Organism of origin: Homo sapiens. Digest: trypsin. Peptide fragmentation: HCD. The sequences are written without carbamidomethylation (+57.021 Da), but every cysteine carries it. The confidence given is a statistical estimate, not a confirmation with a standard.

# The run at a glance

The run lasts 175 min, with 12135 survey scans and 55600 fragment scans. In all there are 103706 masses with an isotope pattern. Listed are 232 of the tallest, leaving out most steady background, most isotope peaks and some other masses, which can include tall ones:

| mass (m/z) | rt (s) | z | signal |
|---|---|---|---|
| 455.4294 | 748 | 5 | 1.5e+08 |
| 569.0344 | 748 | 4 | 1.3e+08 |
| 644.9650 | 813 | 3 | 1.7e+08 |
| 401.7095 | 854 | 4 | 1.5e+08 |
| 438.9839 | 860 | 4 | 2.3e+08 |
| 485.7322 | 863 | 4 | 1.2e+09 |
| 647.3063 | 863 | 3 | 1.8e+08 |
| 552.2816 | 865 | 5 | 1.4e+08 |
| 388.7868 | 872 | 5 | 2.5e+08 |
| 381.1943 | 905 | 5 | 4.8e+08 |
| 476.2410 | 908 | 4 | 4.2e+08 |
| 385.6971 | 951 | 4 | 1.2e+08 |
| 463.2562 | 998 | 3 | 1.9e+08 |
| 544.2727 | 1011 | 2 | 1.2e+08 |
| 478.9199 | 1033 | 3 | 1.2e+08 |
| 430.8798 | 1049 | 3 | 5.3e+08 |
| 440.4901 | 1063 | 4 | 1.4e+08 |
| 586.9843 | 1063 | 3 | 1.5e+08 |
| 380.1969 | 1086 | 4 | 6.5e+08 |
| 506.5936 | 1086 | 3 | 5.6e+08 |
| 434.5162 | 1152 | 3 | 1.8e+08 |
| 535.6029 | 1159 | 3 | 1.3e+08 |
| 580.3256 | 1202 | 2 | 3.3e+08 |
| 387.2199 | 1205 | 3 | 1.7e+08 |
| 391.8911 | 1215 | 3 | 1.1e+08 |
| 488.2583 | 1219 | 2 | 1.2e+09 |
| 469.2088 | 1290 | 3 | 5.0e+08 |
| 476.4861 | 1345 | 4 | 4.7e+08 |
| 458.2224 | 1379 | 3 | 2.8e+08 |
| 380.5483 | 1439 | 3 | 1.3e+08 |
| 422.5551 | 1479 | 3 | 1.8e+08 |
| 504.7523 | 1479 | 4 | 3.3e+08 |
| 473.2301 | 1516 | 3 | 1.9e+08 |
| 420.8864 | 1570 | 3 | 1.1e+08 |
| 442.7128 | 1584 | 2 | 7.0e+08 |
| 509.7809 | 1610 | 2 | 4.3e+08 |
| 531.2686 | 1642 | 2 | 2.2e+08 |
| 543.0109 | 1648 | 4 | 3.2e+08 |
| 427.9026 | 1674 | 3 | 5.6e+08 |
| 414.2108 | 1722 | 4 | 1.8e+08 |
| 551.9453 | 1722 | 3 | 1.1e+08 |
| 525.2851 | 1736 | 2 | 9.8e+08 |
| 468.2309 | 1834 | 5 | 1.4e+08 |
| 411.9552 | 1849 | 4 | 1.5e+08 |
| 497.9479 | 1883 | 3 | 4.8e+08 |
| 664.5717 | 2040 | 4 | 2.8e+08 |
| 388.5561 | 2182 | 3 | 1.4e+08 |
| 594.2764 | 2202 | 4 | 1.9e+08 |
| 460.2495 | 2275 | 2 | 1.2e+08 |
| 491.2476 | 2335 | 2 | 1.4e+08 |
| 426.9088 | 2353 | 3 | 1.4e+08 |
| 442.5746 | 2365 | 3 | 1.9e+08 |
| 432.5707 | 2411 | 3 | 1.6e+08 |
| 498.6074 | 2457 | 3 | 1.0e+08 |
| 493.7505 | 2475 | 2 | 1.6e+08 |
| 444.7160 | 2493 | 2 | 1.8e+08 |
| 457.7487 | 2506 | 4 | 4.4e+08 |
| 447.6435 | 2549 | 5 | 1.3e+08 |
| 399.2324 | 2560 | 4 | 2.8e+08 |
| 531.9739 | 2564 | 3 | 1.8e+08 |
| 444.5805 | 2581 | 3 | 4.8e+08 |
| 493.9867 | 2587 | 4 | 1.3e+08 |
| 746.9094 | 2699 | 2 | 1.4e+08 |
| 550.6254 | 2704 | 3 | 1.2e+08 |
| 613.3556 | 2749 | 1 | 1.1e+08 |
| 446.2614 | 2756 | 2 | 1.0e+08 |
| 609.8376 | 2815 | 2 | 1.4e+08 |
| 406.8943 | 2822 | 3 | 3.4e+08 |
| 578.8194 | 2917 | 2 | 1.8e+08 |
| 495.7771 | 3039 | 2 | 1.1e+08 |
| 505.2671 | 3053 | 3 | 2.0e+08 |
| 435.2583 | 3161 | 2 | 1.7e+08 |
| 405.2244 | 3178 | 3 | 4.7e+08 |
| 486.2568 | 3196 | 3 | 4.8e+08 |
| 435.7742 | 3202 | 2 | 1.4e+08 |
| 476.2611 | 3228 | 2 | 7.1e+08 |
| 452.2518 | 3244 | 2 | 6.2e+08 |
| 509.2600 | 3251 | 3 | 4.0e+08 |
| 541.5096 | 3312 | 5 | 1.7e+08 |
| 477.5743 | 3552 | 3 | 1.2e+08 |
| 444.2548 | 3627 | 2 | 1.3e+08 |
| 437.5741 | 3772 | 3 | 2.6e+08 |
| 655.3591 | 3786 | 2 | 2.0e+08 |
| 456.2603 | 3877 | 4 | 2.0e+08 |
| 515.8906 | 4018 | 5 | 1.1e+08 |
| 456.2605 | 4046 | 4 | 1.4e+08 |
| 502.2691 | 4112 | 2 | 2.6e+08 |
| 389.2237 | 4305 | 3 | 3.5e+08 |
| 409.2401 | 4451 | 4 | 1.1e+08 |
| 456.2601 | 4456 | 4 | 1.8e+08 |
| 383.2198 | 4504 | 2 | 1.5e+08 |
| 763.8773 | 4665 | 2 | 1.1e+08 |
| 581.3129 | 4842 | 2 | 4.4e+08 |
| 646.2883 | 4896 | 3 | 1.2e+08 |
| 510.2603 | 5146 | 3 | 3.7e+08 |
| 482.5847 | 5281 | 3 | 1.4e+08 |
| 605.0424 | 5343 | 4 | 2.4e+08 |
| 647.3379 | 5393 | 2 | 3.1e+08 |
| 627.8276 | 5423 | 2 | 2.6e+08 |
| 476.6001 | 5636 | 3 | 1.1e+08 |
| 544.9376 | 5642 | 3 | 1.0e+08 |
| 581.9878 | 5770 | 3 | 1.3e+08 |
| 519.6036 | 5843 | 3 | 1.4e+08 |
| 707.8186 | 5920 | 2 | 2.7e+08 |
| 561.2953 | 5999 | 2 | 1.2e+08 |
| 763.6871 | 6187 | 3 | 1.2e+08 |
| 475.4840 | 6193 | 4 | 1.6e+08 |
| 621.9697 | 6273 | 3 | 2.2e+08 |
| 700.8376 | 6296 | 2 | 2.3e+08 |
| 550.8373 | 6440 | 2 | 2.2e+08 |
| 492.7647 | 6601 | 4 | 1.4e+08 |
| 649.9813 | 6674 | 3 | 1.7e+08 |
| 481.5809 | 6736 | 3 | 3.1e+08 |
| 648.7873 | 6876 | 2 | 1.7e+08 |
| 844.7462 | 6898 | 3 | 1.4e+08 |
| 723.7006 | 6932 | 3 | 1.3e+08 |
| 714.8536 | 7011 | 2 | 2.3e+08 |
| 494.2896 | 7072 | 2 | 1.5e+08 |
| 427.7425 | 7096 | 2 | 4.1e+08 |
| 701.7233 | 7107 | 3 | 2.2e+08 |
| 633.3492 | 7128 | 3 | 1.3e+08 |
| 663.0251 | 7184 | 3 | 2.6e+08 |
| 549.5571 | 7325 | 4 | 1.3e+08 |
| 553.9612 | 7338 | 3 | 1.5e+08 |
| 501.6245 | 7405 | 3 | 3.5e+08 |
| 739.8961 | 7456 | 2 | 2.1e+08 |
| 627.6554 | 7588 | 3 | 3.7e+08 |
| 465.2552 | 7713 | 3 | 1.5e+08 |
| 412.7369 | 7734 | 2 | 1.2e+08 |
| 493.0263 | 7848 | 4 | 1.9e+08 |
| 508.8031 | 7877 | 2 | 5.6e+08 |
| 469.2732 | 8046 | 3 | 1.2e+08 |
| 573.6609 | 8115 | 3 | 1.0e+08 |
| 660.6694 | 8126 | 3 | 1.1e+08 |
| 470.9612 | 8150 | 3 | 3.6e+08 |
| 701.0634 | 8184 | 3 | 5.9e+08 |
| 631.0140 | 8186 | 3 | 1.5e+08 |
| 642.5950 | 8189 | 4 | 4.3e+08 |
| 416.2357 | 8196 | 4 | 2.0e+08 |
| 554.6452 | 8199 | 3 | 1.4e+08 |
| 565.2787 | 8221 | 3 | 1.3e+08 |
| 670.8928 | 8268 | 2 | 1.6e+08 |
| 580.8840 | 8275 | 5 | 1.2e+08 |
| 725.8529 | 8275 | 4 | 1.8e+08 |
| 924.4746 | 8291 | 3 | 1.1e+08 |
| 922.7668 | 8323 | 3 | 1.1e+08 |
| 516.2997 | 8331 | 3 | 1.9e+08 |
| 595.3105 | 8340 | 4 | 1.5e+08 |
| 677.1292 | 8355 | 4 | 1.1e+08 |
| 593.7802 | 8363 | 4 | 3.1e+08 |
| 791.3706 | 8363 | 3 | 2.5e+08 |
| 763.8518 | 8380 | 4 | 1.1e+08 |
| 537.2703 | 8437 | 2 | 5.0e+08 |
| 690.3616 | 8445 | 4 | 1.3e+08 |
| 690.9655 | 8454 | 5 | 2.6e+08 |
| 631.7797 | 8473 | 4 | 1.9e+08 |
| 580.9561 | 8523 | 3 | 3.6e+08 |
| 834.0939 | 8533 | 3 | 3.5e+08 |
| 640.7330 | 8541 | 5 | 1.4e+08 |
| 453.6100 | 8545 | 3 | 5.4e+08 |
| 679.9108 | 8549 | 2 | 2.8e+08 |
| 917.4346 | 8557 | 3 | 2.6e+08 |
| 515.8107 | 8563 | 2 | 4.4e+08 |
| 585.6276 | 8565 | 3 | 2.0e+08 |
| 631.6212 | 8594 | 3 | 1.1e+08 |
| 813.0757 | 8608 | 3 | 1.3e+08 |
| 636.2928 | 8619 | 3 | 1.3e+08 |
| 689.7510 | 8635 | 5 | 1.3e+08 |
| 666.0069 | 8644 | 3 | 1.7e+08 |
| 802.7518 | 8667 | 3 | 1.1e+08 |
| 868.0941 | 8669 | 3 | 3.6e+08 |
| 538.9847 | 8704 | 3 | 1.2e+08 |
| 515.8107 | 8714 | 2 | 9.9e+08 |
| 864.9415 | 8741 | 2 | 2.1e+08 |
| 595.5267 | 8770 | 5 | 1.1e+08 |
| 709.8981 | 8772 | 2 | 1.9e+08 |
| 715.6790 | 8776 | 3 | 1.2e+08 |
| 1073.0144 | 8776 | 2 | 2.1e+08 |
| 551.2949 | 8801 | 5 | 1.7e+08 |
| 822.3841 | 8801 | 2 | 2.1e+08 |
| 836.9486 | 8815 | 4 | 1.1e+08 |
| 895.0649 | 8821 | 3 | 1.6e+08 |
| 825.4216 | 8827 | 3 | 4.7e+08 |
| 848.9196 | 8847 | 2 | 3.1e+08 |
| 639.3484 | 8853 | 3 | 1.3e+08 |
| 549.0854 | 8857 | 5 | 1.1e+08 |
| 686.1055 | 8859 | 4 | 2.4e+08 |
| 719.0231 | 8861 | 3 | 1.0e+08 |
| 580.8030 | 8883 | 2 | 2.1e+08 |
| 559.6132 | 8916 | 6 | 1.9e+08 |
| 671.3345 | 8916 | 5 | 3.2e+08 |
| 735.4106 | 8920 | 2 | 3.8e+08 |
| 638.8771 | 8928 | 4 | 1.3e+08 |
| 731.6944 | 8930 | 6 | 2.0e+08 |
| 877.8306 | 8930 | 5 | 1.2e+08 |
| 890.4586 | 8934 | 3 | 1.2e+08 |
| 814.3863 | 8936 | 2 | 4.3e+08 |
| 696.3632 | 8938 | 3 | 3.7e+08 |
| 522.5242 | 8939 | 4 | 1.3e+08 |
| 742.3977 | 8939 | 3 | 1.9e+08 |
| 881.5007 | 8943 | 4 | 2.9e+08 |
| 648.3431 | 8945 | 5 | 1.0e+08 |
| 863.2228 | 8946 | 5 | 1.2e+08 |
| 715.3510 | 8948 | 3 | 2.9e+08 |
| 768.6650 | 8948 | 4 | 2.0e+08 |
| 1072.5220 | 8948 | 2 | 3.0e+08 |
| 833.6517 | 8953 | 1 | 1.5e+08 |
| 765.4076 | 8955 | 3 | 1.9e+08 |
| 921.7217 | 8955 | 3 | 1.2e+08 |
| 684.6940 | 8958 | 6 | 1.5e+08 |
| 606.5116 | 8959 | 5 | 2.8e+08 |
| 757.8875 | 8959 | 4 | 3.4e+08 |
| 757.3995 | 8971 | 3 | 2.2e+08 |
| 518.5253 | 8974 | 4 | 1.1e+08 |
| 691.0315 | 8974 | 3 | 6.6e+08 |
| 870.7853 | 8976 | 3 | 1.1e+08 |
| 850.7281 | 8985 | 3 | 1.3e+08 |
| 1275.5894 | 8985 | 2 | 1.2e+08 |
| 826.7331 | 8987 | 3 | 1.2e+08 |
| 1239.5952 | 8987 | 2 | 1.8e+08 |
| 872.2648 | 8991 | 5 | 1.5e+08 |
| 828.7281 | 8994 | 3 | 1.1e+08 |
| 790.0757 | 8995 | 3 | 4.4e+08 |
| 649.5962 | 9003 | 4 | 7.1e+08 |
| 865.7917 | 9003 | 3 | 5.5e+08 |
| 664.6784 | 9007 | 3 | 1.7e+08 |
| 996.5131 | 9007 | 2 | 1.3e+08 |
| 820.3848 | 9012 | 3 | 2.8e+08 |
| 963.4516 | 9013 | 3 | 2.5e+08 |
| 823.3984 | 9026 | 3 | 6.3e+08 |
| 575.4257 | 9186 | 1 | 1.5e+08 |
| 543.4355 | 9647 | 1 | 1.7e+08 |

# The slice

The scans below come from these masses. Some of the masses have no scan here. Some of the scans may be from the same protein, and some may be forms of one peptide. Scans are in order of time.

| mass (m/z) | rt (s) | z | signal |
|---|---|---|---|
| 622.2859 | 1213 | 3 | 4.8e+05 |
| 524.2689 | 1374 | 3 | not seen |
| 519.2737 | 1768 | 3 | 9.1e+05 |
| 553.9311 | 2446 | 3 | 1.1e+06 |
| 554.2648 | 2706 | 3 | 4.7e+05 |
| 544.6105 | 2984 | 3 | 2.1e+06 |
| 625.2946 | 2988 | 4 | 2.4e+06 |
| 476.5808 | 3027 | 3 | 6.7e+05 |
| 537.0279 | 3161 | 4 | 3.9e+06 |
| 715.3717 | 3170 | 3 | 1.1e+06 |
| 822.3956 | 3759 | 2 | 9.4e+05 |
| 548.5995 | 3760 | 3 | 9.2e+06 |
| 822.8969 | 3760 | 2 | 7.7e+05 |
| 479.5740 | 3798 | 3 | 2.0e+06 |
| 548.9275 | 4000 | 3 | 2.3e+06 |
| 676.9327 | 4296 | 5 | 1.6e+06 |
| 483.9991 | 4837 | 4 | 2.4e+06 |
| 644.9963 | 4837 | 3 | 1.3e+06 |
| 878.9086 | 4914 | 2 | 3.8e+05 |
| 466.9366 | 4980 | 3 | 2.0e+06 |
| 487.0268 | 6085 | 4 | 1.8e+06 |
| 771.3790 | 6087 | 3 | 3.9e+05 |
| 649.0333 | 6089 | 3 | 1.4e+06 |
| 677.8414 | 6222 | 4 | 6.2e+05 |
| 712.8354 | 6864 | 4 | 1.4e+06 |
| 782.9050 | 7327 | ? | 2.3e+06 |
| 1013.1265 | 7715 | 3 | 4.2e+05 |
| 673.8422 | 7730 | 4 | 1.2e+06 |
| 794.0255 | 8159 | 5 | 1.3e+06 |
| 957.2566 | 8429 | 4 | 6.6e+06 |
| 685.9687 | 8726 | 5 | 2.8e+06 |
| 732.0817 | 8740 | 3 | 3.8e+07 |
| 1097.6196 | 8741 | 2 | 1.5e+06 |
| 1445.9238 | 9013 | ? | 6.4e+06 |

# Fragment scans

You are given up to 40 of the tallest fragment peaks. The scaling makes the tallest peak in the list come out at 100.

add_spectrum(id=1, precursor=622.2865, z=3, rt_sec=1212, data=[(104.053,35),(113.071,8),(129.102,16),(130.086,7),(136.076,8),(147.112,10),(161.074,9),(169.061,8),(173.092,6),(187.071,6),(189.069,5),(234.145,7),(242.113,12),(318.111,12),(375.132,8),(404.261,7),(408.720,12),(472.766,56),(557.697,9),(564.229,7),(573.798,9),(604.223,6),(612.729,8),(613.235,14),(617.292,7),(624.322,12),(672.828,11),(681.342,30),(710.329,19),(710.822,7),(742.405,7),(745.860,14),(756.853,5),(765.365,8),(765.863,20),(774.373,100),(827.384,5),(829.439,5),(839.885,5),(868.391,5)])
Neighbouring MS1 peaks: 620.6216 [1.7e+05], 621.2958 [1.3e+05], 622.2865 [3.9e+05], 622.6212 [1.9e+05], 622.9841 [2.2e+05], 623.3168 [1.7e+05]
Peaks accounted for: y1 147.112; y3 404.261; y8++ 472.766; y10++ 573.798; y11++ 624.322; y12++ 681.342; y13++ 745.860; y14++ 774.373; y15++ 839.885; b2 187.071; b3 318.111; b4 375.132; y1-H2O 129.102; y1-NH3 130.086; y12-NH3++ 672.828; y14-H2O++ 765.365; y14-NH3++ 765.863; b2-H2O 169.061; int. GM-CO 161.074; int. GM 189.069; immonium M 104.053
Match: [Acetyl]-SGMGENTSDPSRAETRK 99%

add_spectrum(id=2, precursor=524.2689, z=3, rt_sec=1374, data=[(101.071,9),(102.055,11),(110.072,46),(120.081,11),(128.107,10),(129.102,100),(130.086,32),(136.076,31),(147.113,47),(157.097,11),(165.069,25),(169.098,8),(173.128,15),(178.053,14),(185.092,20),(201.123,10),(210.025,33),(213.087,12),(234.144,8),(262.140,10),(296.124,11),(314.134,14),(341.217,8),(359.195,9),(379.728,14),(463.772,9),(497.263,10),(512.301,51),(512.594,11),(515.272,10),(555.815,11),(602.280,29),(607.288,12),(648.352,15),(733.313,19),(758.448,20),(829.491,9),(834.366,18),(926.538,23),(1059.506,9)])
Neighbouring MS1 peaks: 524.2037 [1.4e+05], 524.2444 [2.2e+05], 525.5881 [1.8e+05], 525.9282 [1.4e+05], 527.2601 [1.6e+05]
Peaks accounted for: y1 147.113; y2 234.144; y7 758.448; y7++ 379.728; y8 829.491; y9 926.538; y9++ 463.772; y10++ 512.301; y11++ 555.815; y13++ 648.352; y1-H2O 129.102; y1-NH3 130.086; immonium Q 101.071
Match: M[Oxidation]QGQSPPAPTRGISK 90%

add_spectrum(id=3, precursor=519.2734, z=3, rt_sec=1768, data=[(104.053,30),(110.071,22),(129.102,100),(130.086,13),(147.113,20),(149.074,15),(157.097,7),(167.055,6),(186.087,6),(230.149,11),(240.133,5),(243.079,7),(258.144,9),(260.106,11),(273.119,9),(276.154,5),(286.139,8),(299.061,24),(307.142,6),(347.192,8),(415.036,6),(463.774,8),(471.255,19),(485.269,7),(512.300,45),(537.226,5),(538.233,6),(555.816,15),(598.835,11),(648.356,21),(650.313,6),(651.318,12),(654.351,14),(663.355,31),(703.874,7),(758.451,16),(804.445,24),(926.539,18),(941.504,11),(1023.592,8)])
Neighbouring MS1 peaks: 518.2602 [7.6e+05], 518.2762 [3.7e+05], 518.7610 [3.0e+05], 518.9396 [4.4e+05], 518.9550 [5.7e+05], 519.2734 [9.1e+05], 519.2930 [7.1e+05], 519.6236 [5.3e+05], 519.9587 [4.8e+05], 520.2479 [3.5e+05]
Peaks accounted for: y1 147.113; y7 758.451; y9 926.539; y9++ 463.774; y10 1023.592; y10++ 512.300; y11++ 555.816; y13++ 648.356; b2 260.106; y1-H2O 129.102; y1-NH3 130.086; y14-NH3++ 703.874; b2-NH3 243.079; int. GIS-H2O 240.133; int. GIS 258.144; int. GQS 273.119; immonium M 104.053
Match: MQGQSPPAPTRGISK isolated at M+1 90%

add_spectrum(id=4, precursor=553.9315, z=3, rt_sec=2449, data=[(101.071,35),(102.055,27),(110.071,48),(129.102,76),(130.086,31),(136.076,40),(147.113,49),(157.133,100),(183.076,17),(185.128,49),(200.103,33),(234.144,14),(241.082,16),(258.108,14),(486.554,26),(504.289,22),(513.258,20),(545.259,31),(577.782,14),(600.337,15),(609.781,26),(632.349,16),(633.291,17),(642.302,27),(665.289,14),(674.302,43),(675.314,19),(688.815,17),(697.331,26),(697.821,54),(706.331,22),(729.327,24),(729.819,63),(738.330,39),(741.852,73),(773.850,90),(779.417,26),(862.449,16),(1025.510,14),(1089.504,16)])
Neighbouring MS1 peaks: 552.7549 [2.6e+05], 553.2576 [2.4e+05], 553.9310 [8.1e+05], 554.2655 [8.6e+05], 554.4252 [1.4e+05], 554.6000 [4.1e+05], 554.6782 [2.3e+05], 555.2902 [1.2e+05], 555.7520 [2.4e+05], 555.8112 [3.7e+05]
Peaks accounted for: y1 147.113; y2 234.144; y4 504.289; y5 632.349; y6 779.417; y8 1089.504; y8++ 545.259; y9++ 609.781; y10++ 674.302; y11++ 738.330; y12++ 773.850; b2 185.128; y1-H2O 129.102; y1-NH3 130.086; y7-CH4SO 862.449; y8-CH4SO 1025.510; y8-CH4SO++ 513.258; y9-CH4SO++ 577.782; y10-CH4SO++ 642.302; y11-CH4SO++ 706.331; y11-H2O++ 729.327; y11-NH3++ 729.819; y12-CH4SO++ 741.852; a2 157.133; int. AQ 200.103; int. QE 258.108; immonium Q 101.071; immonium E 102.055; immonium Y 136.076
Match: IAQEEYM[Oxidation]FQRNSK 99%

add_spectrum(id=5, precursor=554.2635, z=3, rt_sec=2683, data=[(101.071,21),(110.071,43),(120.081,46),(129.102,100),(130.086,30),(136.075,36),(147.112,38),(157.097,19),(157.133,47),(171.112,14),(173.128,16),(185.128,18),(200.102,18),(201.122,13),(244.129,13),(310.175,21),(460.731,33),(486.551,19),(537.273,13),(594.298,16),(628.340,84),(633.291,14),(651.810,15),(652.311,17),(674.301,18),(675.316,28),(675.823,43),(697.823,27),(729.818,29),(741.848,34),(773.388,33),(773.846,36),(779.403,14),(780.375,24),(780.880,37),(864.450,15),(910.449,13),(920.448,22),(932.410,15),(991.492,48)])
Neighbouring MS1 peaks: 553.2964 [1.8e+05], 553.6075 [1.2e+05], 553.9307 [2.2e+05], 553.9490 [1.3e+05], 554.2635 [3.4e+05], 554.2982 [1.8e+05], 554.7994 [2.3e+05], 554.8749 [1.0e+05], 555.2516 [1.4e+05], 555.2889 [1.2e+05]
Peaks accounted for: y1 147.112; y10++ 674.301; y12++ 773.846; b2 185.128; y1-H2O 129.102; y1-NH3 130.086; y11-NH3++ 729.818; y12-CH4SO++ 741.848; a2 157.133; immonium Q 101.071; immonium F 120.081; immonium Y 136.075
Match: IAQEEYM[Oxidation]FQRNSK isolated at M+1 85%

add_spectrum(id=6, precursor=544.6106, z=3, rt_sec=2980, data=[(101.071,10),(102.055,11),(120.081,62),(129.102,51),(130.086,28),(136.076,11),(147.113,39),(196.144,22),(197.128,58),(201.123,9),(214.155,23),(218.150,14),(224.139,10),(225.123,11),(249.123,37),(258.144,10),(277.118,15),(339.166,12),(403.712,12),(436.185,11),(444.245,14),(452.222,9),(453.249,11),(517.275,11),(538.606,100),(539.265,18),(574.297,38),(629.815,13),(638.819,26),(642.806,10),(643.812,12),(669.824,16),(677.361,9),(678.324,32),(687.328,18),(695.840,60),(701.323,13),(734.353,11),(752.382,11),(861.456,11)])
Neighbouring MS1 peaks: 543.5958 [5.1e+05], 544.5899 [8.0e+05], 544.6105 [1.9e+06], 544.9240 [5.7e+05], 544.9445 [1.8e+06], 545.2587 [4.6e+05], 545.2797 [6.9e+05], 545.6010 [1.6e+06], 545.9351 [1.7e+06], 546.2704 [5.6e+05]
Peaks accounted for: y1 147.113; y3 436.185; y6++ 403.712; y7++ 453.249; y8++ 517.275; y9++ 574.297; y10++ 638.819; y11++ 695.840; y12++ 752.382; y1-H2O 129.102; y1-NH3 130.086; y2-H2O 258.144; y7-H2O++ 444.245; y10-H2O++ 629.815; y11-NH3++ 687.328; b2-H2O 224.139; b2-NH3 225.123; b3-NH3 339.166; b12-H2O++ 734.353; a1 101.071; a2 214.155; precursor-H2O+++ 538.606; immonium E 102.055
Match: QLNENQVRTLCEK 99%

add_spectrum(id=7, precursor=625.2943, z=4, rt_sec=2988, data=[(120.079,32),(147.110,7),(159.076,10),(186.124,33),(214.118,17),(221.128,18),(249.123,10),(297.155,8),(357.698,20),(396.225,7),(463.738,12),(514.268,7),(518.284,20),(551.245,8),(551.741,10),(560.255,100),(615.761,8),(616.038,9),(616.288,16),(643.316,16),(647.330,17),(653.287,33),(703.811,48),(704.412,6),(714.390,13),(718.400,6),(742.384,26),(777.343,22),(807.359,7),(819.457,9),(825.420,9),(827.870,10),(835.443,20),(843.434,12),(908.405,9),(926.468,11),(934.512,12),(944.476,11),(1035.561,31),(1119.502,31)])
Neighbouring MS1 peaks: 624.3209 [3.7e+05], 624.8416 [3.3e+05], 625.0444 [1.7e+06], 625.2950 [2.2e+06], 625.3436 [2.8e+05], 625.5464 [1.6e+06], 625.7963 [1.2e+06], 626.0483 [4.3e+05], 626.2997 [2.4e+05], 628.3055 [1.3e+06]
Peaks accounted for: y1 147.110; y5 647.330; y6 807.359; y7 908.405; y9 1119.502; y9++ 560.255; y11++ 653.287; y12++ 703.811; y13++ 777.343; y14++ 827.870; b7 643.316; b8 742.384; b9 843.434; b10 944.476; y9-H2O++ 551.245; y9-NH3++ 551.741; b9-H2O 825.420; b10-H2O 926.468; b10-H2O++ 463.738; a3 214.118; a8 714.390; int. AS 159.076; int. TF-CO 221.128; int. TF 249.123; immonium F 120.079
Match: GPSRASSVTTFTGEPNTCPRCSK isolated at M+1 99%

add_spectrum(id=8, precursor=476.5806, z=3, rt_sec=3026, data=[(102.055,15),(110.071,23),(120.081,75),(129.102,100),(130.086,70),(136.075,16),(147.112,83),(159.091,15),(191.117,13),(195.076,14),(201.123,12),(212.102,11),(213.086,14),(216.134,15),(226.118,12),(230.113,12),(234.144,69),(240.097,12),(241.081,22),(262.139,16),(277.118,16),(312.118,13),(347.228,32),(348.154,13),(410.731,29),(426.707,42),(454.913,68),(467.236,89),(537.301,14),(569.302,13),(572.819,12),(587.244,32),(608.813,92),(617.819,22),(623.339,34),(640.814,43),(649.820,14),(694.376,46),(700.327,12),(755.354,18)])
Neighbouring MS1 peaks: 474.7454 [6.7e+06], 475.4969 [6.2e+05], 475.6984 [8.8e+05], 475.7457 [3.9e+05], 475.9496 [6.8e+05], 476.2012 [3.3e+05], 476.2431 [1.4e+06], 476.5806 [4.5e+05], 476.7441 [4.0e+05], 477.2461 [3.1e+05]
Peaks accounted for: y1 147.112; y2 262.139; b10++ 640.814; y1-H2O 129.102; y1-NH3 130.086; precursor-CH4SO+++ 454.913; immonium Y 136.075; immonium W 159.091
Match: SWRVRYM[Oxidation]VADK isolated at M+1 55%

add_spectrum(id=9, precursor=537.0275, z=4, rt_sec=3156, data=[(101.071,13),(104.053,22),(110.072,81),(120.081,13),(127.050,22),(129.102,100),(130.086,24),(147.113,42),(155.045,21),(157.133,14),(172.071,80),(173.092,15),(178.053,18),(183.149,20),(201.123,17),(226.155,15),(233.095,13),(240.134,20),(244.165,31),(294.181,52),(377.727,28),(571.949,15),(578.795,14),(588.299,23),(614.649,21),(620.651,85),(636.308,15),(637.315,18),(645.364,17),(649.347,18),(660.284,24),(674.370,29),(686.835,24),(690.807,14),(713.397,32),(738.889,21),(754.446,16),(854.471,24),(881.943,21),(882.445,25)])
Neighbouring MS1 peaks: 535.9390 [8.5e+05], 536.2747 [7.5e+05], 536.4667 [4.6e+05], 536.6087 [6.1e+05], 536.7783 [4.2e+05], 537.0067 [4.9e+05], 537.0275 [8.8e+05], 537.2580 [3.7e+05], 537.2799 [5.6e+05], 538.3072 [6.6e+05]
Peaks accounted for: y1 147.113; y15++ 881.943; y15+++ 588.299; y16+++ 620.651; b2 172.071; b12++ 690.807; y1-H2O 129.102; y1-NH3 130.086; b2-NH3 155.045; immonium M 104.053; immonium H 110.072; y15++ isotope 882.445
Match: GNLPCEDLRGHMVGKPVHK isolated at M+1 85%

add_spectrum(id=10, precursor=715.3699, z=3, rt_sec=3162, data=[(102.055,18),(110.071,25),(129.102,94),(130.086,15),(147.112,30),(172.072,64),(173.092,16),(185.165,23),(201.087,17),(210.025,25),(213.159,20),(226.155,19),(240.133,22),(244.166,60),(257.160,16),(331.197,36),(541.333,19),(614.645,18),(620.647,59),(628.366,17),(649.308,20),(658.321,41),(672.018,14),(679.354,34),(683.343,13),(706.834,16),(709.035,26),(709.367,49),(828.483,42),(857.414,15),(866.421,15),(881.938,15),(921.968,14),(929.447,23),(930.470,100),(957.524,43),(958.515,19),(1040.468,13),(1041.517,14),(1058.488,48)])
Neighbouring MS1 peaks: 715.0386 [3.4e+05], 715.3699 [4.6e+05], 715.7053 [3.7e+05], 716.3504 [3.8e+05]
Peaks accounted for: y1 147.112; y2 244.166; y3 331.197; y5 541.333; y6 628.366; y8 828.483; y9 957.524; b2 201.087; b10 929.447; b11 1058.488; b13++ 658.321; y1-H2O 129.102; y1-NH3 130.086; y2-H2O 226.155; b11-H2O 1040.468; b13-H2O++ 649.308; a1 102.055; a2 173.092; precursor-H2O+++ 709.035; precursor-NH3+++ 709.367
Match: EAAAGRNTSAEKELSSPISPK isolated at M+1 90%

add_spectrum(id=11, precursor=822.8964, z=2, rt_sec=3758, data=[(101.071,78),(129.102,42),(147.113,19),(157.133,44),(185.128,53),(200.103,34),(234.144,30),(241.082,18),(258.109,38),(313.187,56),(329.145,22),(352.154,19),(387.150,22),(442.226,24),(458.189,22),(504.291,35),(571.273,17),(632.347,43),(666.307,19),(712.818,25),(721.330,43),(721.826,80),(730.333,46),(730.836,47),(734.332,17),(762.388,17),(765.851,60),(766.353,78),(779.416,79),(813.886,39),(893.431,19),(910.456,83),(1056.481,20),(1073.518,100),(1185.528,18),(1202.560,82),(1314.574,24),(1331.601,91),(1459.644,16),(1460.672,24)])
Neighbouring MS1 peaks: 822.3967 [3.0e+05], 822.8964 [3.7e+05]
Peaks accounted for: y1 147.113; y2 234.144; y4 504.291; y5 632.347; y6 779.416; y7 910.456; y8 1073.518; y9 1202.560; y10 1331.601; y10++ 666.307; y11++ 730.333; y12++ 765.851; b2 185.128; b3 313.187; b4 442.226; b5 571.273; b6 734.332; y1-H2O 129.102; y6-NH3 762.388; y7-NH3 893.431; y9-NH3 1185.528; y10-NH3 1314.574; y11-H2O++ 721.330; y11-NH3++ 721.826; a2 157.133; precursor-NH3++ 813.886; int. AQ 200.103; int. QE 258.109; int. AQE 329.145; int. QEE 387.150; int. AQEE 458.189; immonium Q 101.071; y11++ isotope 730.836; y12++ isotope 766.353
Match: IAQEEYMFQRNSK isolated at M+1 99%

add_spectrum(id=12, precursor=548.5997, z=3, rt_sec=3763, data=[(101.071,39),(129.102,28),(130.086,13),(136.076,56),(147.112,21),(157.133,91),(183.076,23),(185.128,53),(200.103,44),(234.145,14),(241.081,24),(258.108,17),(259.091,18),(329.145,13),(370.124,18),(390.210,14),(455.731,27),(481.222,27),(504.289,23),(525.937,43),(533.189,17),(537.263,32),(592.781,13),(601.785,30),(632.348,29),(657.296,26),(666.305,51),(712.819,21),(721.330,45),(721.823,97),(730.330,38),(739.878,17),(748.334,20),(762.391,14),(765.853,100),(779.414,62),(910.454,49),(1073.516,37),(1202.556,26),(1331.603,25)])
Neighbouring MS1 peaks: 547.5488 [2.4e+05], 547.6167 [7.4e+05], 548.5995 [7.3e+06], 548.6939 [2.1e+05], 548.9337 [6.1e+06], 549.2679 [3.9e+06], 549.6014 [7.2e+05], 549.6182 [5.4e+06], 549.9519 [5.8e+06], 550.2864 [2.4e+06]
Against scan 4, the neutral mass is about 16.00 Da lighter. Shared peaks include that scan's b2, y1, y2, y4, y5 and y6. Shifted by that mass, divided by the ion's charge: scan 4's y8 to 1073.516, y8++ to 537.263, y9++ to 601.785, y10++ to 666.305, y11++ to 730.330.
Peaks accounted for: y1 147.112; y2 234.145; y4 504.289; y5 632.348; y6 779.414; y6++ 390.210; y7 910.454; y7++ 455.731; y8 1073.516; y8++ 537.263; y9 1202.556; y9++ 601.785; y10 1331.603; y10++ 666.305; y11++ 730.330; y12++ 765.853; b2 185.128; y1-H2O 129.102; y1-NH3 130.086; y6-NH3 762.391; y9-H2O++ 592.781; y10-H2O++ 657.296; y11-H2O++ 721.330; y11-NH3++ 721.823; a2 157.133; int. AQ 200.103; int. EE-H2O 241.081; int. QE 258.108; int. EE 259.091; int. AQE 329.145; immonium Q 101.071; immonium Y 136.076
Match: IAQEEYMFQRNSK 99%

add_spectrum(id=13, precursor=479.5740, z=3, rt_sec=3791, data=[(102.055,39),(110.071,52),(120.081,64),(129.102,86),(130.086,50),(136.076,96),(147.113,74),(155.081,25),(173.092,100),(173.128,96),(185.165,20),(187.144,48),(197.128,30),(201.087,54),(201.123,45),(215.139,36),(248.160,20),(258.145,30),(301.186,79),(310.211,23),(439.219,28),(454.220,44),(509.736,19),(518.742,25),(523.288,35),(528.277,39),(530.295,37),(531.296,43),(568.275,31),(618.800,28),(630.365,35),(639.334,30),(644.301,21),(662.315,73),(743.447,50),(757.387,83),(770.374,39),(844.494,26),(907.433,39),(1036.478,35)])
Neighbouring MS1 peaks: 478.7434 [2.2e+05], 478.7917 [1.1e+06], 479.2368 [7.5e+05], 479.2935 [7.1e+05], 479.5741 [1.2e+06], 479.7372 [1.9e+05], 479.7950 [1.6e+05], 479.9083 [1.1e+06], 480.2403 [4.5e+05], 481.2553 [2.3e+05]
Peaks accounted for: y1 147.113; y3 439.219; y5 639.334; y6 770.374; y7 907.433; y7++ 454.220; y8 1036.478; y8++ 518.742; y9++ 568.275; y10++ 618.800; y11++ 662.315; b2 201.123; y1-H2O 129.102; y1-NH3 130.086; y2-H2O 258.145; y8-H2O++ 509.736; a2 173.128; immonium E 102.055; immonium H 110.071; immonium Y 136.076
Match: LSTVEHMTVYEK 99%

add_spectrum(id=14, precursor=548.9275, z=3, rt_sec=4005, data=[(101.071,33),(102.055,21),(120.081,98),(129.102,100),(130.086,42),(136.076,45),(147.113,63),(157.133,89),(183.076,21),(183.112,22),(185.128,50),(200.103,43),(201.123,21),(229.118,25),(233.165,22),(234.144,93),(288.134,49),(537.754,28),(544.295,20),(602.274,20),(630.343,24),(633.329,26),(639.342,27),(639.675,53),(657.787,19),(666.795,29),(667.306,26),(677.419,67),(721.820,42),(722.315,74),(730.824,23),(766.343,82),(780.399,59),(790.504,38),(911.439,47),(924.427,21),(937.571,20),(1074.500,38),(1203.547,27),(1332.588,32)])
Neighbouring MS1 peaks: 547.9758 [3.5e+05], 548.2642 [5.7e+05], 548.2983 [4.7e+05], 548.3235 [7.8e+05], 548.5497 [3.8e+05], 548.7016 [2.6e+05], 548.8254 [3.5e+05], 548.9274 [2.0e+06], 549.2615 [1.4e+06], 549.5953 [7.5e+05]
Compared with scan 12, this peptide measures about 0.98 Da heavier. The peaks in common include that scan's b2, y1 and y2. Moved by the same mass, divided by the ion's charge: that scan's y5 to 633.329, y6 to 780.399, y7 to 911.439, y8 to 1074.500, y8++ to 537.754.
Peaks accounted for: y1 147.113; y2 234.144; y5 633.329; y6 780.399; y7 911.439; y8 1074.500; y8++ 537.754; y9 1203.547; y9++ 602.274; y10 1332.588; y10++ 666.795; y11++ 730.824; y12++ 766.343; b2 185.128; y1-H2O 129.102; y1-NH3 130.086; y10-H2O++ 657.787; y11-H2O++ 721.820; y11-NH3++ 722.315; a2 157.133; int. AQ 200.103; immonium Q 101.071; immonium E 102.055; immonium F 120.081; immonium Y 136.076
Match: IAQEEYMFQRN[Deamidated]SK 95%

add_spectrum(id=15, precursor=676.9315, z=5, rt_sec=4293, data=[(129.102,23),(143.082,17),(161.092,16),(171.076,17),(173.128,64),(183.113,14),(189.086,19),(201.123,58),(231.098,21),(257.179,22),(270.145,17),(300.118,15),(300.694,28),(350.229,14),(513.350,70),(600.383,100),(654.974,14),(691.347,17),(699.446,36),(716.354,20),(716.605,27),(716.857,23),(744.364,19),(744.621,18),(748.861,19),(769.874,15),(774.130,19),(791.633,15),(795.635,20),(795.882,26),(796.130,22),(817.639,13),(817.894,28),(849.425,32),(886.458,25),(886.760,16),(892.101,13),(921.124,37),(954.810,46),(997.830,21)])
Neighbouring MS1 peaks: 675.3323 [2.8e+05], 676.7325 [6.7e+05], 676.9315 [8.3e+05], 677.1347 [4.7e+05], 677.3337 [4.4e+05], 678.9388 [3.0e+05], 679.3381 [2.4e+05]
Peaks accounted for: y4 513.350; y4++ 257.179; y5 600.383; y5++ 300.694; y6 699.446; y6++ 350.229; y23+++ 849.425; y24+++ 892.101; y25+++ 921.124; y26+++ 954.810; y27+++ 997.830; b2 201.123; y1-H2O 129.102; b2-H2O 183.113; b3-H2O 270.145; a2 173.128; int. ST-CO 161.092; int. ST-H2O 171.076; int. ST 189.086; int. TE 231.098
Match: LSSTETSQSQSSHEEFRQEVTGSSAVSPIRK isolated at M+1 70% / LSSTETSQSQSSHEEFR[Deamidated]QEVTGSSAVSPIRK 5%

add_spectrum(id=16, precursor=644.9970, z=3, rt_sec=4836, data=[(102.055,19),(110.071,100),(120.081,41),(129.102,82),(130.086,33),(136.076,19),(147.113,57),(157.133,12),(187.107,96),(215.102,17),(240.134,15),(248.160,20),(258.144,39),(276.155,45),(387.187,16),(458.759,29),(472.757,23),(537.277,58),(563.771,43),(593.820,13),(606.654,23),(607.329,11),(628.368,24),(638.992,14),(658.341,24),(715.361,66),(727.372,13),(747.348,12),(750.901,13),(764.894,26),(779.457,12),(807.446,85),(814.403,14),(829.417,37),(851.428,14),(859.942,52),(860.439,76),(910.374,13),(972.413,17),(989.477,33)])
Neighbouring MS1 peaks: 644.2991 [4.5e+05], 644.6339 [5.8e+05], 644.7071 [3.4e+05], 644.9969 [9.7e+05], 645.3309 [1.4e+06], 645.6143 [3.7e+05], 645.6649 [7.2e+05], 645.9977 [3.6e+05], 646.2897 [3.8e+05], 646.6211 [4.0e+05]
Peaks accounted for: y1 147.113; y2 276.155; y6 747.348; y7 860.439; y8 989.477; y9++ 563.771; y14++ 859.942; y15+++ 606.654; b2 215.102; b7 807.446; b8++ 472.757; b9++ 537.277; b10++ 593.820; b11++ 658.341; b12++ 715.361; b13++ 764.894; b14++ 829.417; y1-H2O 129.102; y1-NH3 130.086; y2-H2O 258.144; y3-H2O 387.187; y14-NH3++ 851.428; a2 187.107; precursor-H2O+++ 638.992; immonium E 102.055; immonium H 110.071
Match: DVSVRLHHELENVEEK 99%

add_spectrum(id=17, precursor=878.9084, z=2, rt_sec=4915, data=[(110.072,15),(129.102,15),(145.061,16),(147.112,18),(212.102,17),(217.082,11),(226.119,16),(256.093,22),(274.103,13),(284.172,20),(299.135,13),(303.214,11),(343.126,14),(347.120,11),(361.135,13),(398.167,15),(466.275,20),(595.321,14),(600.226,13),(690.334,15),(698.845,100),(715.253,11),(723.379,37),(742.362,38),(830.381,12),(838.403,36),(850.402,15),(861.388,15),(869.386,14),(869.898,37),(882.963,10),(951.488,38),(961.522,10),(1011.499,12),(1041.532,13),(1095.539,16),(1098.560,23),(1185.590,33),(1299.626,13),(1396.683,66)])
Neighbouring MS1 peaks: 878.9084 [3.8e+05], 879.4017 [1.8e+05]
Peaks accounted for: y1 147.112; y2 303.214; y3 466.275; y4 595.321; y5 723.379; y6 838.403; y7 951.488; y8 1098.560; y9 1185.590; y10 1299.626; y11 1396.683; y11++ 698.845; y12++ 742.362; y14++ 850.402; b2 145.061; b3 274.103; b4 361.135; y1-H2O 129.102; y11-NH3++ 690.334; b3-H2O 256.093; b4-H2O 343.126; precursor-H2O++ 869.898; int. PN 212.102; int. SE 217.082; int. SPN 299.135
Match: GSESPNSFLDQEYRK 99%

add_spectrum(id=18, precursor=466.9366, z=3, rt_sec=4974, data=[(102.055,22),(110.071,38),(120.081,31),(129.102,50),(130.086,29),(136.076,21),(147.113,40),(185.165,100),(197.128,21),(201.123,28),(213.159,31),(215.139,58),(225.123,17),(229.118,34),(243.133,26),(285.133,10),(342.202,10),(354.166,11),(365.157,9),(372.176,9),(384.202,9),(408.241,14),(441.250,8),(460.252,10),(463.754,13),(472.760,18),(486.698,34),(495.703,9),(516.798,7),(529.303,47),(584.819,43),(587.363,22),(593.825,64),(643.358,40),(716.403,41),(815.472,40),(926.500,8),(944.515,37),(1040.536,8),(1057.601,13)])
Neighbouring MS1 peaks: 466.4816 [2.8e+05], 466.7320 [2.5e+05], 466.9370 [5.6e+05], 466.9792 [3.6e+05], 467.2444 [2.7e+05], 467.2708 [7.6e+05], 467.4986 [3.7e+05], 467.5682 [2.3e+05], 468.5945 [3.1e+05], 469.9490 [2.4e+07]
Peaks accounted for: y1 147.113; y5 587.363; y6 716.403; y7 815.472; y7++ 408.241; y8 944.515; y8++ 472.760; y9 1057.601; y9++ 529.303; y10++ 593.825; y11++ 643.358; b2 213.159; b3 342.202; y1-H2O 129.102; y1-NH3 130.086; y8-H2O++ 463.754; y10-H2O++ 584.819; a2 185.165; int. VE-CO 201.123; int. EL-CO 215.139; int. EL-H2O 225.123; int. VE 229.118; int. EL 243.133; int. ELE-H2O 354.166; int. ELE 372.176; immonium E 102.055
Match: IVELEVENRGLK 99%

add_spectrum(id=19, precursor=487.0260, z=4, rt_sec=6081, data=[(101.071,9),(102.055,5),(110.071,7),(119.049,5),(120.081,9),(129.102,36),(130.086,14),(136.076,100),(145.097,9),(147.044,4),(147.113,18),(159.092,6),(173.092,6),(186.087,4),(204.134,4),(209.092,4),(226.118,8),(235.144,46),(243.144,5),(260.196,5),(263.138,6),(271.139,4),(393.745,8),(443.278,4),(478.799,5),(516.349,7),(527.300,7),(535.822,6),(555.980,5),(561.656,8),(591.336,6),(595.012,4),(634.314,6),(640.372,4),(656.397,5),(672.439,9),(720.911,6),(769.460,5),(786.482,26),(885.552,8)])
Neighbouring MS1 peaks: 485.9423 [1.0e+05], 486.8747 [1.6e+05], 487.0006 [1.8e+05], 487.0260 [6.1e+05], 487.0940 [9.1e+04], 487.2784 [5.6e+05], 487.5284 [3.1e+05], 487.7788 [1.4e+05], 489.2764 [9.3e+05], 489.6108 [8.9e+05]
Peaks accounted for: y1 147.113; y2 260.196; y4 516.349; y6 672.439; y7 786.482; y7++ 393.745; y8 885.552; y8++ 443.278; y9++ 478.799; y10++ 535.822; y12++ 656.397; y13++ 720.911; y15+++ 561.656; b2 263.138; b5 634.314; y1-H2O 129.102; y1-NH3 130.086; y7-NH3 769.460; y10-NH3++ 527.300; y11-NH3++ 591.336; a2 235.144; int. NA 186.087; int. NK 243.144; int. VNG 271.139; immonium Q 101.071; immonium E 102.055; immonium Y 136.076
Match: YVNKEIQNAVNGVKQIK 99%

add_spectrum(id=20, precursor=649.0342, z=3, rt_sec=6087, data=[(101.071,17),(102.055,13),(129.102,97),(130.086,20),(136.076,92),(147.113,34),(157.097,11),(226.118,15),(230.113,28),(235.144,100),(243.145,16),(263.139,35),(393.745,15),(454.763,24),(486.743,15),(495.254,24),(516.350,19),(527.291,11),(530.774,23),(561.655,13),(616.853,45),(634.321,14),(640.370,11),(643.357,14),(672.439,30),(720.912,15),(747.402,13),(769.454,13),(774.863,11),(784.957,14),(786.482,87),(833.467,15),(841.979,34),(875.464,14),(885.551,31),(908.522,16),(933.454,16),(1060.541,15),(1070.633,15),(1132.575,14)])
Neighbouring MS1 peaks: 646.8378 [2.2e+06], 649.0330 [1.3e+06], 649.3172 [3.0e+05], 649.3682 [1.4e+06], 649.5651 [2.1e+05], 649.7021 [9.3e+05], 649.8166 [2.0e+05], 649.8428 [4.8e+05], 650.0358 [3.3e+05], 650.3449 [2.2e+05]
Same neutral mass as scan 19, at another charge and at about the same time. Shared peaks include that scan's y1, y4, y6, y7, y7++, y8, y13++ and y15+++.
Peaks accounted for: y1 147.113; y4 516.350; y6 672.439; y7 786.482; y7++ 393.745; y8 885.551; y10 1070.633; y13++ 720.912; y14++ 784.957; y15++ 841.979; y15+++ 561.655; b2 263.139; b5 634.321; b6 747.402; b7 875.464; b8++ 495.254; b9 1060.541; b9++ 530.774; y1-H2O 129.102; y1-NH3 130.086; y7-NH3 769.454; y15-NH3++ 833.467; b8-NH3++ 486.743; a2 235.144; precursor-NH3+++ 643.357; int. GV 157.097; int. NK 243.145; immonium Q 101.071; immonium E 102.055; immonium Y 136.076
Match: YVNKEIQNAVNGVKQIK 99%

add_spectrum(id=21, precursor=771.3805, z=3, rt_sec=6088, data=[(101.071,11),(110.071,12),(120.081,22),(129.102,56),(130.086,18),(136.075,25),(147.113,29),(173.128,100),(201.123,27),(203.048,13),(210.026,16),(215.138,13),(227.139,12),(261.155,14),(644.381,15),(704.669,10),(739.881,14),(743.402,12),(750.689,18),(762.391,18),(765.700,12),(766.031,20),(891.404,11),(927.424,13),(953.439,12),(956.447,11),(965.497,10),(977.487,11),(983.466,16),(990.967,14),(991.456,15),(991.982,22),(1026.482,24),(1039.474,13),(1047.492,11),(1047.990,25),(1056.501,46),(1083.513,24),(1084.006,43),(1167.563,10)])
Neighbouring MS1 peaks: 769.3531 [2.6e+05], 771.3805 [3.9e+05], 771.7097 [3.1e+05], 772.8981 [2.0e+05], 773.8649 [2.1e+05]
Peaks accounted for: y1 147.113; y2 261.155; y16++ 991.982; y17++ 1056.501; y17+++ 704.669; b2 201.123; b16++ 990.967; b17++ 1026.482; b18++ 1083.513; y1-H2O 129.102; y1-NH3 130.086; y14-NH3++ 891.404; y16-NH3++ 983.466; y17-H2O++ 1047.492; y17-NH3++ 1047.990; a2 173.128; precursor-NH3+++ 765.700; immonium Q 101.071; immonium Y 136.075; precursor-NH3+++ isotope 766.031; b18++ isotope 1084.006
Match: SIEALMEMNRRQTYEQANK 90%

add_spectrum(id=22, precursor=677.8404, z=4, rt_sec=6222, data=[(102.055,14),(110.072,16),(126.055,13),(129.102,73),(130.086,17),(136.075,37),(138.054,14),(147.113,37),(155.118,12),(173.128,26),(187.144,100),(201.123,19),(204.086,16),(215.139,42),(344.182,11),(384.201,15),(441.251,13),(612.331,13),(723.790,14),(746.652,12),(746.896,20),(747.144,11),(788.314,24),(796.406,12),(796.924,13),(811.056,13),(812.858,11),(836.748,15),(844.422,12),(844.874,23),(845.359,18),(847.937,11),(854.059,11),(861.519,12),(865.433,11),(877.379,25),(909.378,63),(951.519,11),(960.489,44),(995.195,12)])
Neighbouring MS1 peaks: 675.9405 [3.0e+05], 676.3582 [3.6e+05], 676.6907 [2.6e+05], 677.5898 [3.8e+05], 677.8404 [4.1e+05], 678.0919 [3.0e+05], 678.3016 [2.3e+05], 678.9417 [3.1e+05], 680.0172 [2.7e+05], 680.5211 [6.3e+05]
Peaks accounted for: y1 147.113; y7 960.489; y21+++ 865.433; b2 201.123; y1-H2O 129.102; y1-NH3 130.086; a2 173.128; immonium E 102.055; immonium H 110.072; immonium Y 136.075
Match: LSTVEHM[Oxidation]TVYEKEAIPSRFYYK isolated at M+1 60%

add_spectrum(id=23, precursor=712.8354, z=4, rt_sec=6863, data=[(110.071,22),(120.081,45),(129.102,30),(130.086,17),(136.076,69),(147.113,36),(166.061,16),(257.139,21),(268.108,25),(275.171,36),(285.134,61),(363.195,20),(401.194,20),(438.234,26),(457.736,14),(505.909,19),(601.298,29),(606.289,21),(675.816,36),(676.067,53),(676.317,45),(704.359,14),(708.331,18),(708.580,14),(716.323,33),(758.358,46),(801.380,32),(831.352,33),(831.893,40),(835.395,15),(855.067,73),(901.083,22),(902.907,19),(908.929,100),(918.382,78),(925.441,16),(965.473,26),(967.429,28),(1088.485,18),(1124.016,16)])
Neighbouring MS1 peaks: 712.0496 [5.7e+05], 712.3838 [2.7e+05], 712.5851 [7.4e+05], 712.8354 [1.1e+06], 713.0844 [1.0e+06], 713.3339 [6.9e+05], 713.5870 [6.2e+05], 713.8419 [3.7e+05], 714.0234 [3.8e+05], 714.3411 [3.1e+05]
Peaks accounted for: y1 147.113; y3 275.171; y4 438.234; y5 601.298; y6 716.323; y7 831.352; y8 918.382; y10 1088.485; y16++ 902.907; y17++ 967.429; y23+++ 855.067; y24++++ 675.816; b2 285.134; b7 801.380; b7++ 401.194; b8++ 457.736; b13++ 758.358; b13+++ 505.909; b14++ 831.893; b16++ 908.929; b16+++ 606.289; b17++ 965.473; b20++ 1124.016; y1-H2O 129.102; y1-NH3 130.086; a2 257.139; precursor-NH3++++ 708.331; immonium H 110.071; immonium F 120.081; immonium Y 136.076; y24++++ isotope 676.067; y24++++ 2nd isotope 676.317; precursor-NH3++++ isotope 708.580
Match: FHARTGMIESNRDFPGLSDDYYGAK isolated at M+1 99%

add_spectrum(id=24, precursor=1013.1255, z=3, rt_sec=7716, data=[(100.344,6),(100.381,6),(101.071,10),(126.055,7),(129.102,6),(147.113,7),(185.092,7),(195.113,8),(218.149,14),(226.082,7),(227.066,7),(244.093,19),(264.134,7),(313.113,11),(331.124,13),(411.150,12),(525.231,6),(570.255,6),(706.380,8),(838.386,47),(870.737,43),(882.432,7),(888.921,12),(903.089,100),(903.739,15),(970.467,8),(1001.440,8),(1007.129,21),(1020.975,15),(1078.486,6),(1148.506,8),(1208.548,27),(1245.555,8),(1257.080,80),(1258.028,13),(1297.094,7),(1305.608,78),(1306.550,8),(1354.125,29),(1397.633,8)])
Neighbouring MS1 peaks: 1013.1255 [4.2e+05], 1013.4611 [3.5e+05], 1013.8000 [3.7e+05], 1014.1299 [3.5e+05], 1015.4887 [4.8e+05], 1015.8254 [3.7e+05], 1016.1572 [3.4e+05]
Peaks accounted for: y1 147.113; y2 218.149; y6 706.380; y16++ 888.921; y18++ 1020.975; y19++ 1078.486; y21++ 1208.548; y22++ 1257.080; y23++ 1305.608; y24++ 1354.125; y24+++ 903.089; y25++ 1397.633; b2 244.093; b3 331.124; b5 525.231; y1-H2O 129.102; y23-NH3++ 1297.094; b2-H2O 226.082; b2-NH3 227.066; b3-H2O 313.113; b4-NH3 411.150; a1 101.071; precursor-H2O+++ 1007.129; int. SP 185.092; int. PP 195.113; int. PPPYD 570.255
Match: QDSPPPPYDTYPRPPSMSCASPYVEAK 90%

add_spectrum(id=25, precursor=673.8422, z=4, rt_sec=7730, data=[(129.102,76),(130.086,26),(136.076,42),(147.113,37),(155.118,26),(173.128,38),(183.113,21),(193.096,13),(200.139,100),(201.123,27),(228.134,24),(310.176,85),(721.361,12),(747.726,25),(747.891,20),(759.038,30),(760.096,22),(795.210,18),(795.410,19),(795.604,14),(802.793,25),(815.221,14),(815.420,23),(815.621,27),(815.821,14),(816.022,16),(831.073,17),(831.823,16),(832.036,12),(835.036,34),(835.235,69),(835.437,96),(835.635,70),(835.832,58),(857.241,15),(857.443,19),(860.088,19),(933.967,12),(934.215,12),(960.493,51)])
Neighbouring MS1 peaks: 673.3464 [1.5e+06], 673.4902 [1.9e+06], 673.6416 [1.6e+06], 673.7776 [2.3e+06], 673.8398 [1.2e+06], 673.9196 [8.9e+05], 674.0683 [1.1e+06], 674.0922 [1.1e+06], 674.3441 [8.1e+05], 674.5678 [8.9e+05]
Peaks accounted for: y1 147.113; y2 310.176; y7 960.493; y17+++ 721.361; y21+++ 860.088; b2 201.123; y1-H2O 129.102; y1-NH3 130.086; b2-H2O 183.113; a2 173.128; immonium Y 136.076
Match: LSTVEHMTVYEKEAIPSRFYYK isolated at M+1 90%

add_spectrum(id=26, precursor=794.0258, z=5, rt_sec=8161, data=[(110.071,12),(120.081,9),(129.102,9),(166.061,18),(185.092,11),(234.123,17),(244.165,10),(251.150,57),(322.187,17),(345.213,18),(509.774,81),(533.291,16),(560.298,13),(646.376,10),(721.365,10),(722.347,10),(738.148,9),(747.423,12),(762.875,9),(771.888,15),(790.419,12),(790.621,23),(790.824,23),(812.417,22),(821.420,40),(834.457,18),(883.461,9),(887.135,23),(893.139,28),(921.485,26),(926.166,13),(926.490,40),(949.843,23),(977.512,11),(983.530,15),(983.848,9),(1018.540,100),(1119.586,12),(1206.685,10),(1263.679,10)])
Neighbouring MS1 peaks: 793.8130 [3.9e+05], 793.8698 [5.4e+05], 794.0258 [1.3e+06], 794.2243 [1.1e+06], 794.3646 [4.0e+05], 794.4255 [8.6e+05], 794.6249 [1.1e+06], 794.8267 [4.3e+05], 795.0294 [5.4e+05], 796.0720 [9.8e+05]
Peaks accounted for: y3 345.213; y5 533.291; y6 646.376; y7 747.423; y8 834.457; y9 921.485; y10 1018.540; y10++ 509.774; y11 1119.586; y11++ 560.298; b2 251.150; b3 322.187; b7 722.347; b13++ 721.365; b14++ 771.888; b15++ 821.420; b17++ 926.490; b25+++ 893.139; b26+++ 926.166; b27+++ 949.843; b28+++ 983.530; y1-H2O 129.102; b14-H2O++ 762.875; b15-H2O++ 812.417; precursor-H2O^5 790.419; precursor-NH3^5 790.621; int. SP 185.092; immonium H 110.071; precursor-NH3^5 isotope 790.824
Match: IHAGDEVIQVNHQTVPLIPRSPTSSVATPSSTISTPTK 90%

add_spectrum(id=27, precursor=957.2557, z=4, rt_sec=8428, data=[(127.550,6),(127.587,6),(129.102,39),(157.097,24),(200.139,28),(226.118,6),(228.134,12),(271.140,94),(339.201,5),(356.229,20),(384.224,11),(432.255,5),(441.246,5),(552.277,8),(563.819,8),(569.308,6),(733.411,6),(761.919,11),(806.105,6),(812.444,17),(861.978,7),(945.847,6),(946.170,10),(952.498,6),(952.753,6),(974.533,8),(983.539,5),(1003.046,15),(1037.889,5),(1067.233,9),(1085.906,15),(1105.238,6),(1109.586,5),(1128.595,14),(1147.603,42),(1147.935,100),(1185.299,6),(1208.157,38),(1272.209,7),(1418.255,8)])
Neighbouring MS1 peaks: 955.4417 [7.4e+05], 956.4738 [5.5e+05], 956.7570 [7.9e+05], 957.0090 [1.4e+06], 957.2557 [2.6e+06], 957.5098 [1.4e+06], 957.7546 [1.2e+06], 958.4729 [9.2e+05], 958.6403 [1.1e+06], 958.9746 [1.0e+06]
Peaks accounted for: y3 432.255; y10++ 563.819; y13++ 733.411; y14++ 761.919; y15++ 812.444; y16++ 861.978; y18++ 974.533; y19++ 1003.046; y23++ 1208.157; y24++ 1272.209; y26++ 1418.255; y26+++ 945.847; y27+++ 983.539; y28+++ 1037.889; y30+++ 1085.906; y31+++ 1109.586; y32+++ 1128.595; y33+++ 1147.603; y34+++ 1185.299; b2 157.097; b3 271.140; b4 384.224; b5 441.246; b7 569.308; b7-NH3 552.277; a2 129.102; a4 356.229; precursor-NH3++++ 952.498; int. NI-CO 200.139; int. PQ 226.118; int. NI 228.134; int. VPAA 339.201; precursor-NH3++++ isotope 952.753; y33+++ isotope 1147.935
Match: GVNIGGAGSYIYEKPLAEGPQVTGPIEVPAARAEERK isolated at M+2 99%

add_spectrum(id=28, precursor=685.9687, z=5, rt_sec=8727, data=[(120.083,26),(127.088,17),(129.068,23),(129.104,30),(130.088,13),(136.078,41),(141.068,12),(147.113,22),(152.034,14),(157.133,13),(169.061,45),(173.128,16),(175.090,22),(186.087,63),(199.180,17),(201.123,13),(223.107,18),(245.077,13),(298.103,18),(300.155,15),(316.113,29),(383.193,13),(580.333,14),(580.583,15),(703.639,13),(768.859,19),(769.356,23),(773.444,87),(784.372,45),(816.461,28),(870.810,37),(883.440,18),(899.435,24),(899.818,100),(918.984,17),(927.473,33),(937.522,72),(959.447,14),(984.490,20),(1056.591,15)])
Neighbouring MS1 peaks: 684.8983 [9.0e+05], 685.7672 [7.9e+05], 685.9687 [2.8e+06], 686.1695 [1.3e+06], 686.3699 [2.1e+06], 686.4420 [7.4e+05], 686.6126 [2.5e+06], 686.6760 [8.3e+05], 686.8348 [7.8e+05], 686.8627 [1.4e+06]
Peaks accounted for: y1 147.113; y20+++ 773.444; y21+++ 816.461; y22+++ 870.810; y23+++ 899.818; y24+++ 937.522; b2 186.087; y1-NH3 130.088; b2-NH3 169.061; b3-NH3 298.103; b9-H2O 959.447; int. LS-CO 173.128; int. LS 201.123; int. ED 245.077; int. DAI 300.155; int. EDA 316.113; immonium Y 136.078
Match: GQEDAILSYEPVTRQEIHYARPVIILGPMK isolated at M+2 60%

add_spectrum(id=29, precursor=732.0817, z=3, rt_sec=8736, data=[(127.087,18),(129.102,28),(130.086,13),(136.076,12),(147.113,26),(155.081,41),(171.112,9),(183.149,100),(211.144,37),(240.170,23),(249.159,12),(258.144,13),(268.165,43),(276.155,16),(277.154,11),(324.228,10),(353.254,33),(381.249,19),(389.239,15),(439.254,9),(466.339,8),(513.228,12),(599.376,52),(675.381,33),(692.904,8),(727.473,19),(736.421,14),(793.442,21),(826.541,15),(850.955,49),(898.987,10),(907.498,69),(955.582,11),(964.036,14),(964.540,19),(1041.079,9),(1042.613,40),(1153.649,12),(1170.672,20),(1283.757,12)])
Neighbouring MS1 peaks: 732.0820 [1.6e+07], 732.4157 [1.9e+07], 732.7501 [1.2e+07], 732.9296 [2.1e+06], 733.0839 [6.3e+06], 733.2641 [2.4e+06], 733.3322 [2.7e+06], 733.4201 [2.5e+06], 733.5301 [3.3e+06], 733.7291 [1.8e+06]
Peaks accounted for: y1 147.113; y2 276.155; y3 389.239; y5 599.376; y6 727.473; y7 826.541; y8 955.582; y9 1042.613; y10 1170.672; y11 1283.757; y12++ 692.904; y13++ 736.421; y14++ 793.442; y15++ 850.955; y16++ 907.498; y17++ 964.036; y18+++ 675.381; y19++ 1041.079; b2 171.112; b3 268.165; b4 381.249; y1-H2O 129.102; y1-NH3 130.086; y2-H2O 258.144; y10-NH3 1153.649; y16-NH3++ 898.987; a3 240.170; a4 353.254; int. GP-CO 127.087; int. GP 155.081; int. PI-CO 183.149; int. PI 211.144; int. PIL 324.228; int. PILD 439.254; y17++ isotope 964.540
Match: IGPILDNSTLQSEVKPILEK 99%

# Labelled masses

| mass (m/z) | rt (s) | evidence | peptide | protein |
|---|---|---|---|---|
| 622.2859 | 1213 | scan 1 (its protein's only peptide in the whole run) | [Acetyl]-SGMGENTSDPSRAETRK | NCOA2 (rests on one peptide) |
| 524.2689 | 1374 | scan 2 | M[Oxidation]QGQSPPAPTRGISK | CKAP5 |
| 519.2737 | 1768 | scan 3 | MQGQSPPAPTRGISK isolated at M+1 | CKAP5 |
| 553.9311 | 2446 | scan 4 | IAQEEYM[Oxidation]FQRNSK | CNKSR2 |
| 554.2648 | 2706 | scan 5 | IAQEEYM[Oxidation]FQRNSK isolated at M+1 | CNKSR2 |
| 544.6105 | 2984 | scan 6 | QLNENQVRTLCEK | PPP2CB |
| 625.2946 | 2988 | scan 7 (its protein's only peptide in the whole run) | GPSRASSVTTFTGEPNTCPRCSK isolated at M+1 | CRIP2 (rests on one peptide) |
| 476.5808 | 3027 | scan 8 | SWRVRYM[Oxidation]VADK isolated at M+1 (uncertain) | PPP2R1A, if the peptide is right |
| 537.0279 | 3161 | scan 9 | GNLPCEDLRGHMVGKPVHK isolated at M+1 | CNKSR2 |
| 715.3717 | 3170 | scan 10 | EAAAGRNTSAEKELSSPISPK isolated at M+1 | - |
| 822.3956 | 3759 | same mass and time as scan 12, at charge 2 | IAQEEYMFQRNSK | CNKSR2 |
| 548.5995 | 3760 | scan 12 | IAQEEYMFQRNSK | CNKSR2 |
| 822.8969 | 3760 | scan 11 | IAQEEYMFQRNSK isolated at M+1 | CNKSR2 |
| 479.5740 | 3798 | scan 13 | LSTVEHMTVYEK | ENPP6 |
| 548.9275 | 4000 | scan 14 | IAQEEYMFQRN[Deamidated]SK | CNKSR2 |
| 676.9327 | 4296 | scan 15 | LSSTETSQSQSSHEEFRQEVTGSSAVSPIRK isolated at M+1 (uncertain) | CNKSR2, if the peptide is right |
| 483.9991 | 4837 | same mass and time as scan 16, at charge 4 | DVSVRLHHELENVEEK | MTCL3 |
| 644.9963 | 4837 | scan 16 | DVSVRLHHELENVEEK | MTCL3 |
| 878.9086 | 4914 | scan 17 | GSESPNSFLDQEYRK | CNKSR2 |
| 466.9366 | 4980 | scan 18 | IVELEVENRGLK | MTCL3 (or a close relative) |
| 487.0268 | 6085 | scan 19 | YVNKEIQNAVNGVKQIK | CLU |
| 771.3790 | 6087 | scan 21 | SIEALMEMNRRQTYEQANK | DLG3 |
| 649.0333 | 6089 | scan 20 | YVNKEIQNAVNGVKQIK | CLU |
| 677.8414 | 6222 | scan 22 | LSTVEHM[Oxidation]TVYEKEAIPSRFYYK isolated at M+1 (uncertain) | ENPP6, if the peptide is right |
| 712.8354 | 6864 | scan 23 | FHARTGMIESNRDFPGLSDDYYGAK isolated at M+1 | DLG3 |
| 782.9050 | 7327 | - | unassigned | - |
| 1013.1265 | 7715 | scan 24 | QDSPPPPYDTYPRPPSMSCASPYVEAK | CNKSR2 |
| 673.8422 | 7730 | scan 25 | LSTVEHMTVYEKEAIPSRFYYK isolated at M+1 | ENPP6 |
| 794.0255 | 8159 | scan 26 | IHAGDEVIQVNHQTVPLIPRSPTSSVATPSSTISTPTK | a variant or close relative of CNKSR2 |
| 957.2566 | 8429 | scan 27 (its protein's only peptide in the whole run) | GVNIGGAGSYIYEKPLAEGPQVTGPIEVPAARAEERK isolated at M+2 | CRIP2 (rests on one peptide) |
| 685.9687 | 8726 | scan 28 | GQEDAILSYEPVTRQEIHYARPVIILGPMK isolated at M+2 (uncertain) | DLG3, if the peptide is right |
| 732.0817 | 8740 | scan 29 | IGPILDNSTLQSEVKPILEK | PPP2R1A |
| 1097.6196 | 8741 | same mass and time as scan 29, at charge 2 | IGPILDNSTLQSEVKPILEK | PPP2R1A |
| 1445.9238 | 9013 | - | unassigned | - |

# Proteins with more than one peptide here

- Scans 4, 5, 9, 11, 12, 14, 17, 24 and 26: 5 peptides of Connector enhancer of kinase suppressor of ras 2 (CNKSR2, Q8WXI2) or of its close relatives. Scan 15 may belong here too.
- Scans 7 and 27: 2 peptides of Cysteine-rich protein 2 (CRIP2, P52943). These scans cover residues 66-102 and 109-131 of its 208 residues.
- Scans 13 and 25: 2 peptides of Glycerophosphocholine cholinephosphodiesterase ENPP6 (ENPP6, Q6UWR7). These scans cover residues 290-311 of its 440 residues. Scan 22 may belong here too.
- Scans 16 and 18: 2 peptides of Microtubule cross-linking factor 3 (MTCL3, Q5TF21). These scans cover residues 446-461 and 605-616 of its 947 residues. 1 of the peptides could also come from a close relative.
- Scans 21 and 23: 2 peptides of Disks large homolog 3 (DLG3, Q92796). These scans cover residues 580-604 and 747-765 of its 817 residues. Scan 28 may belong here too.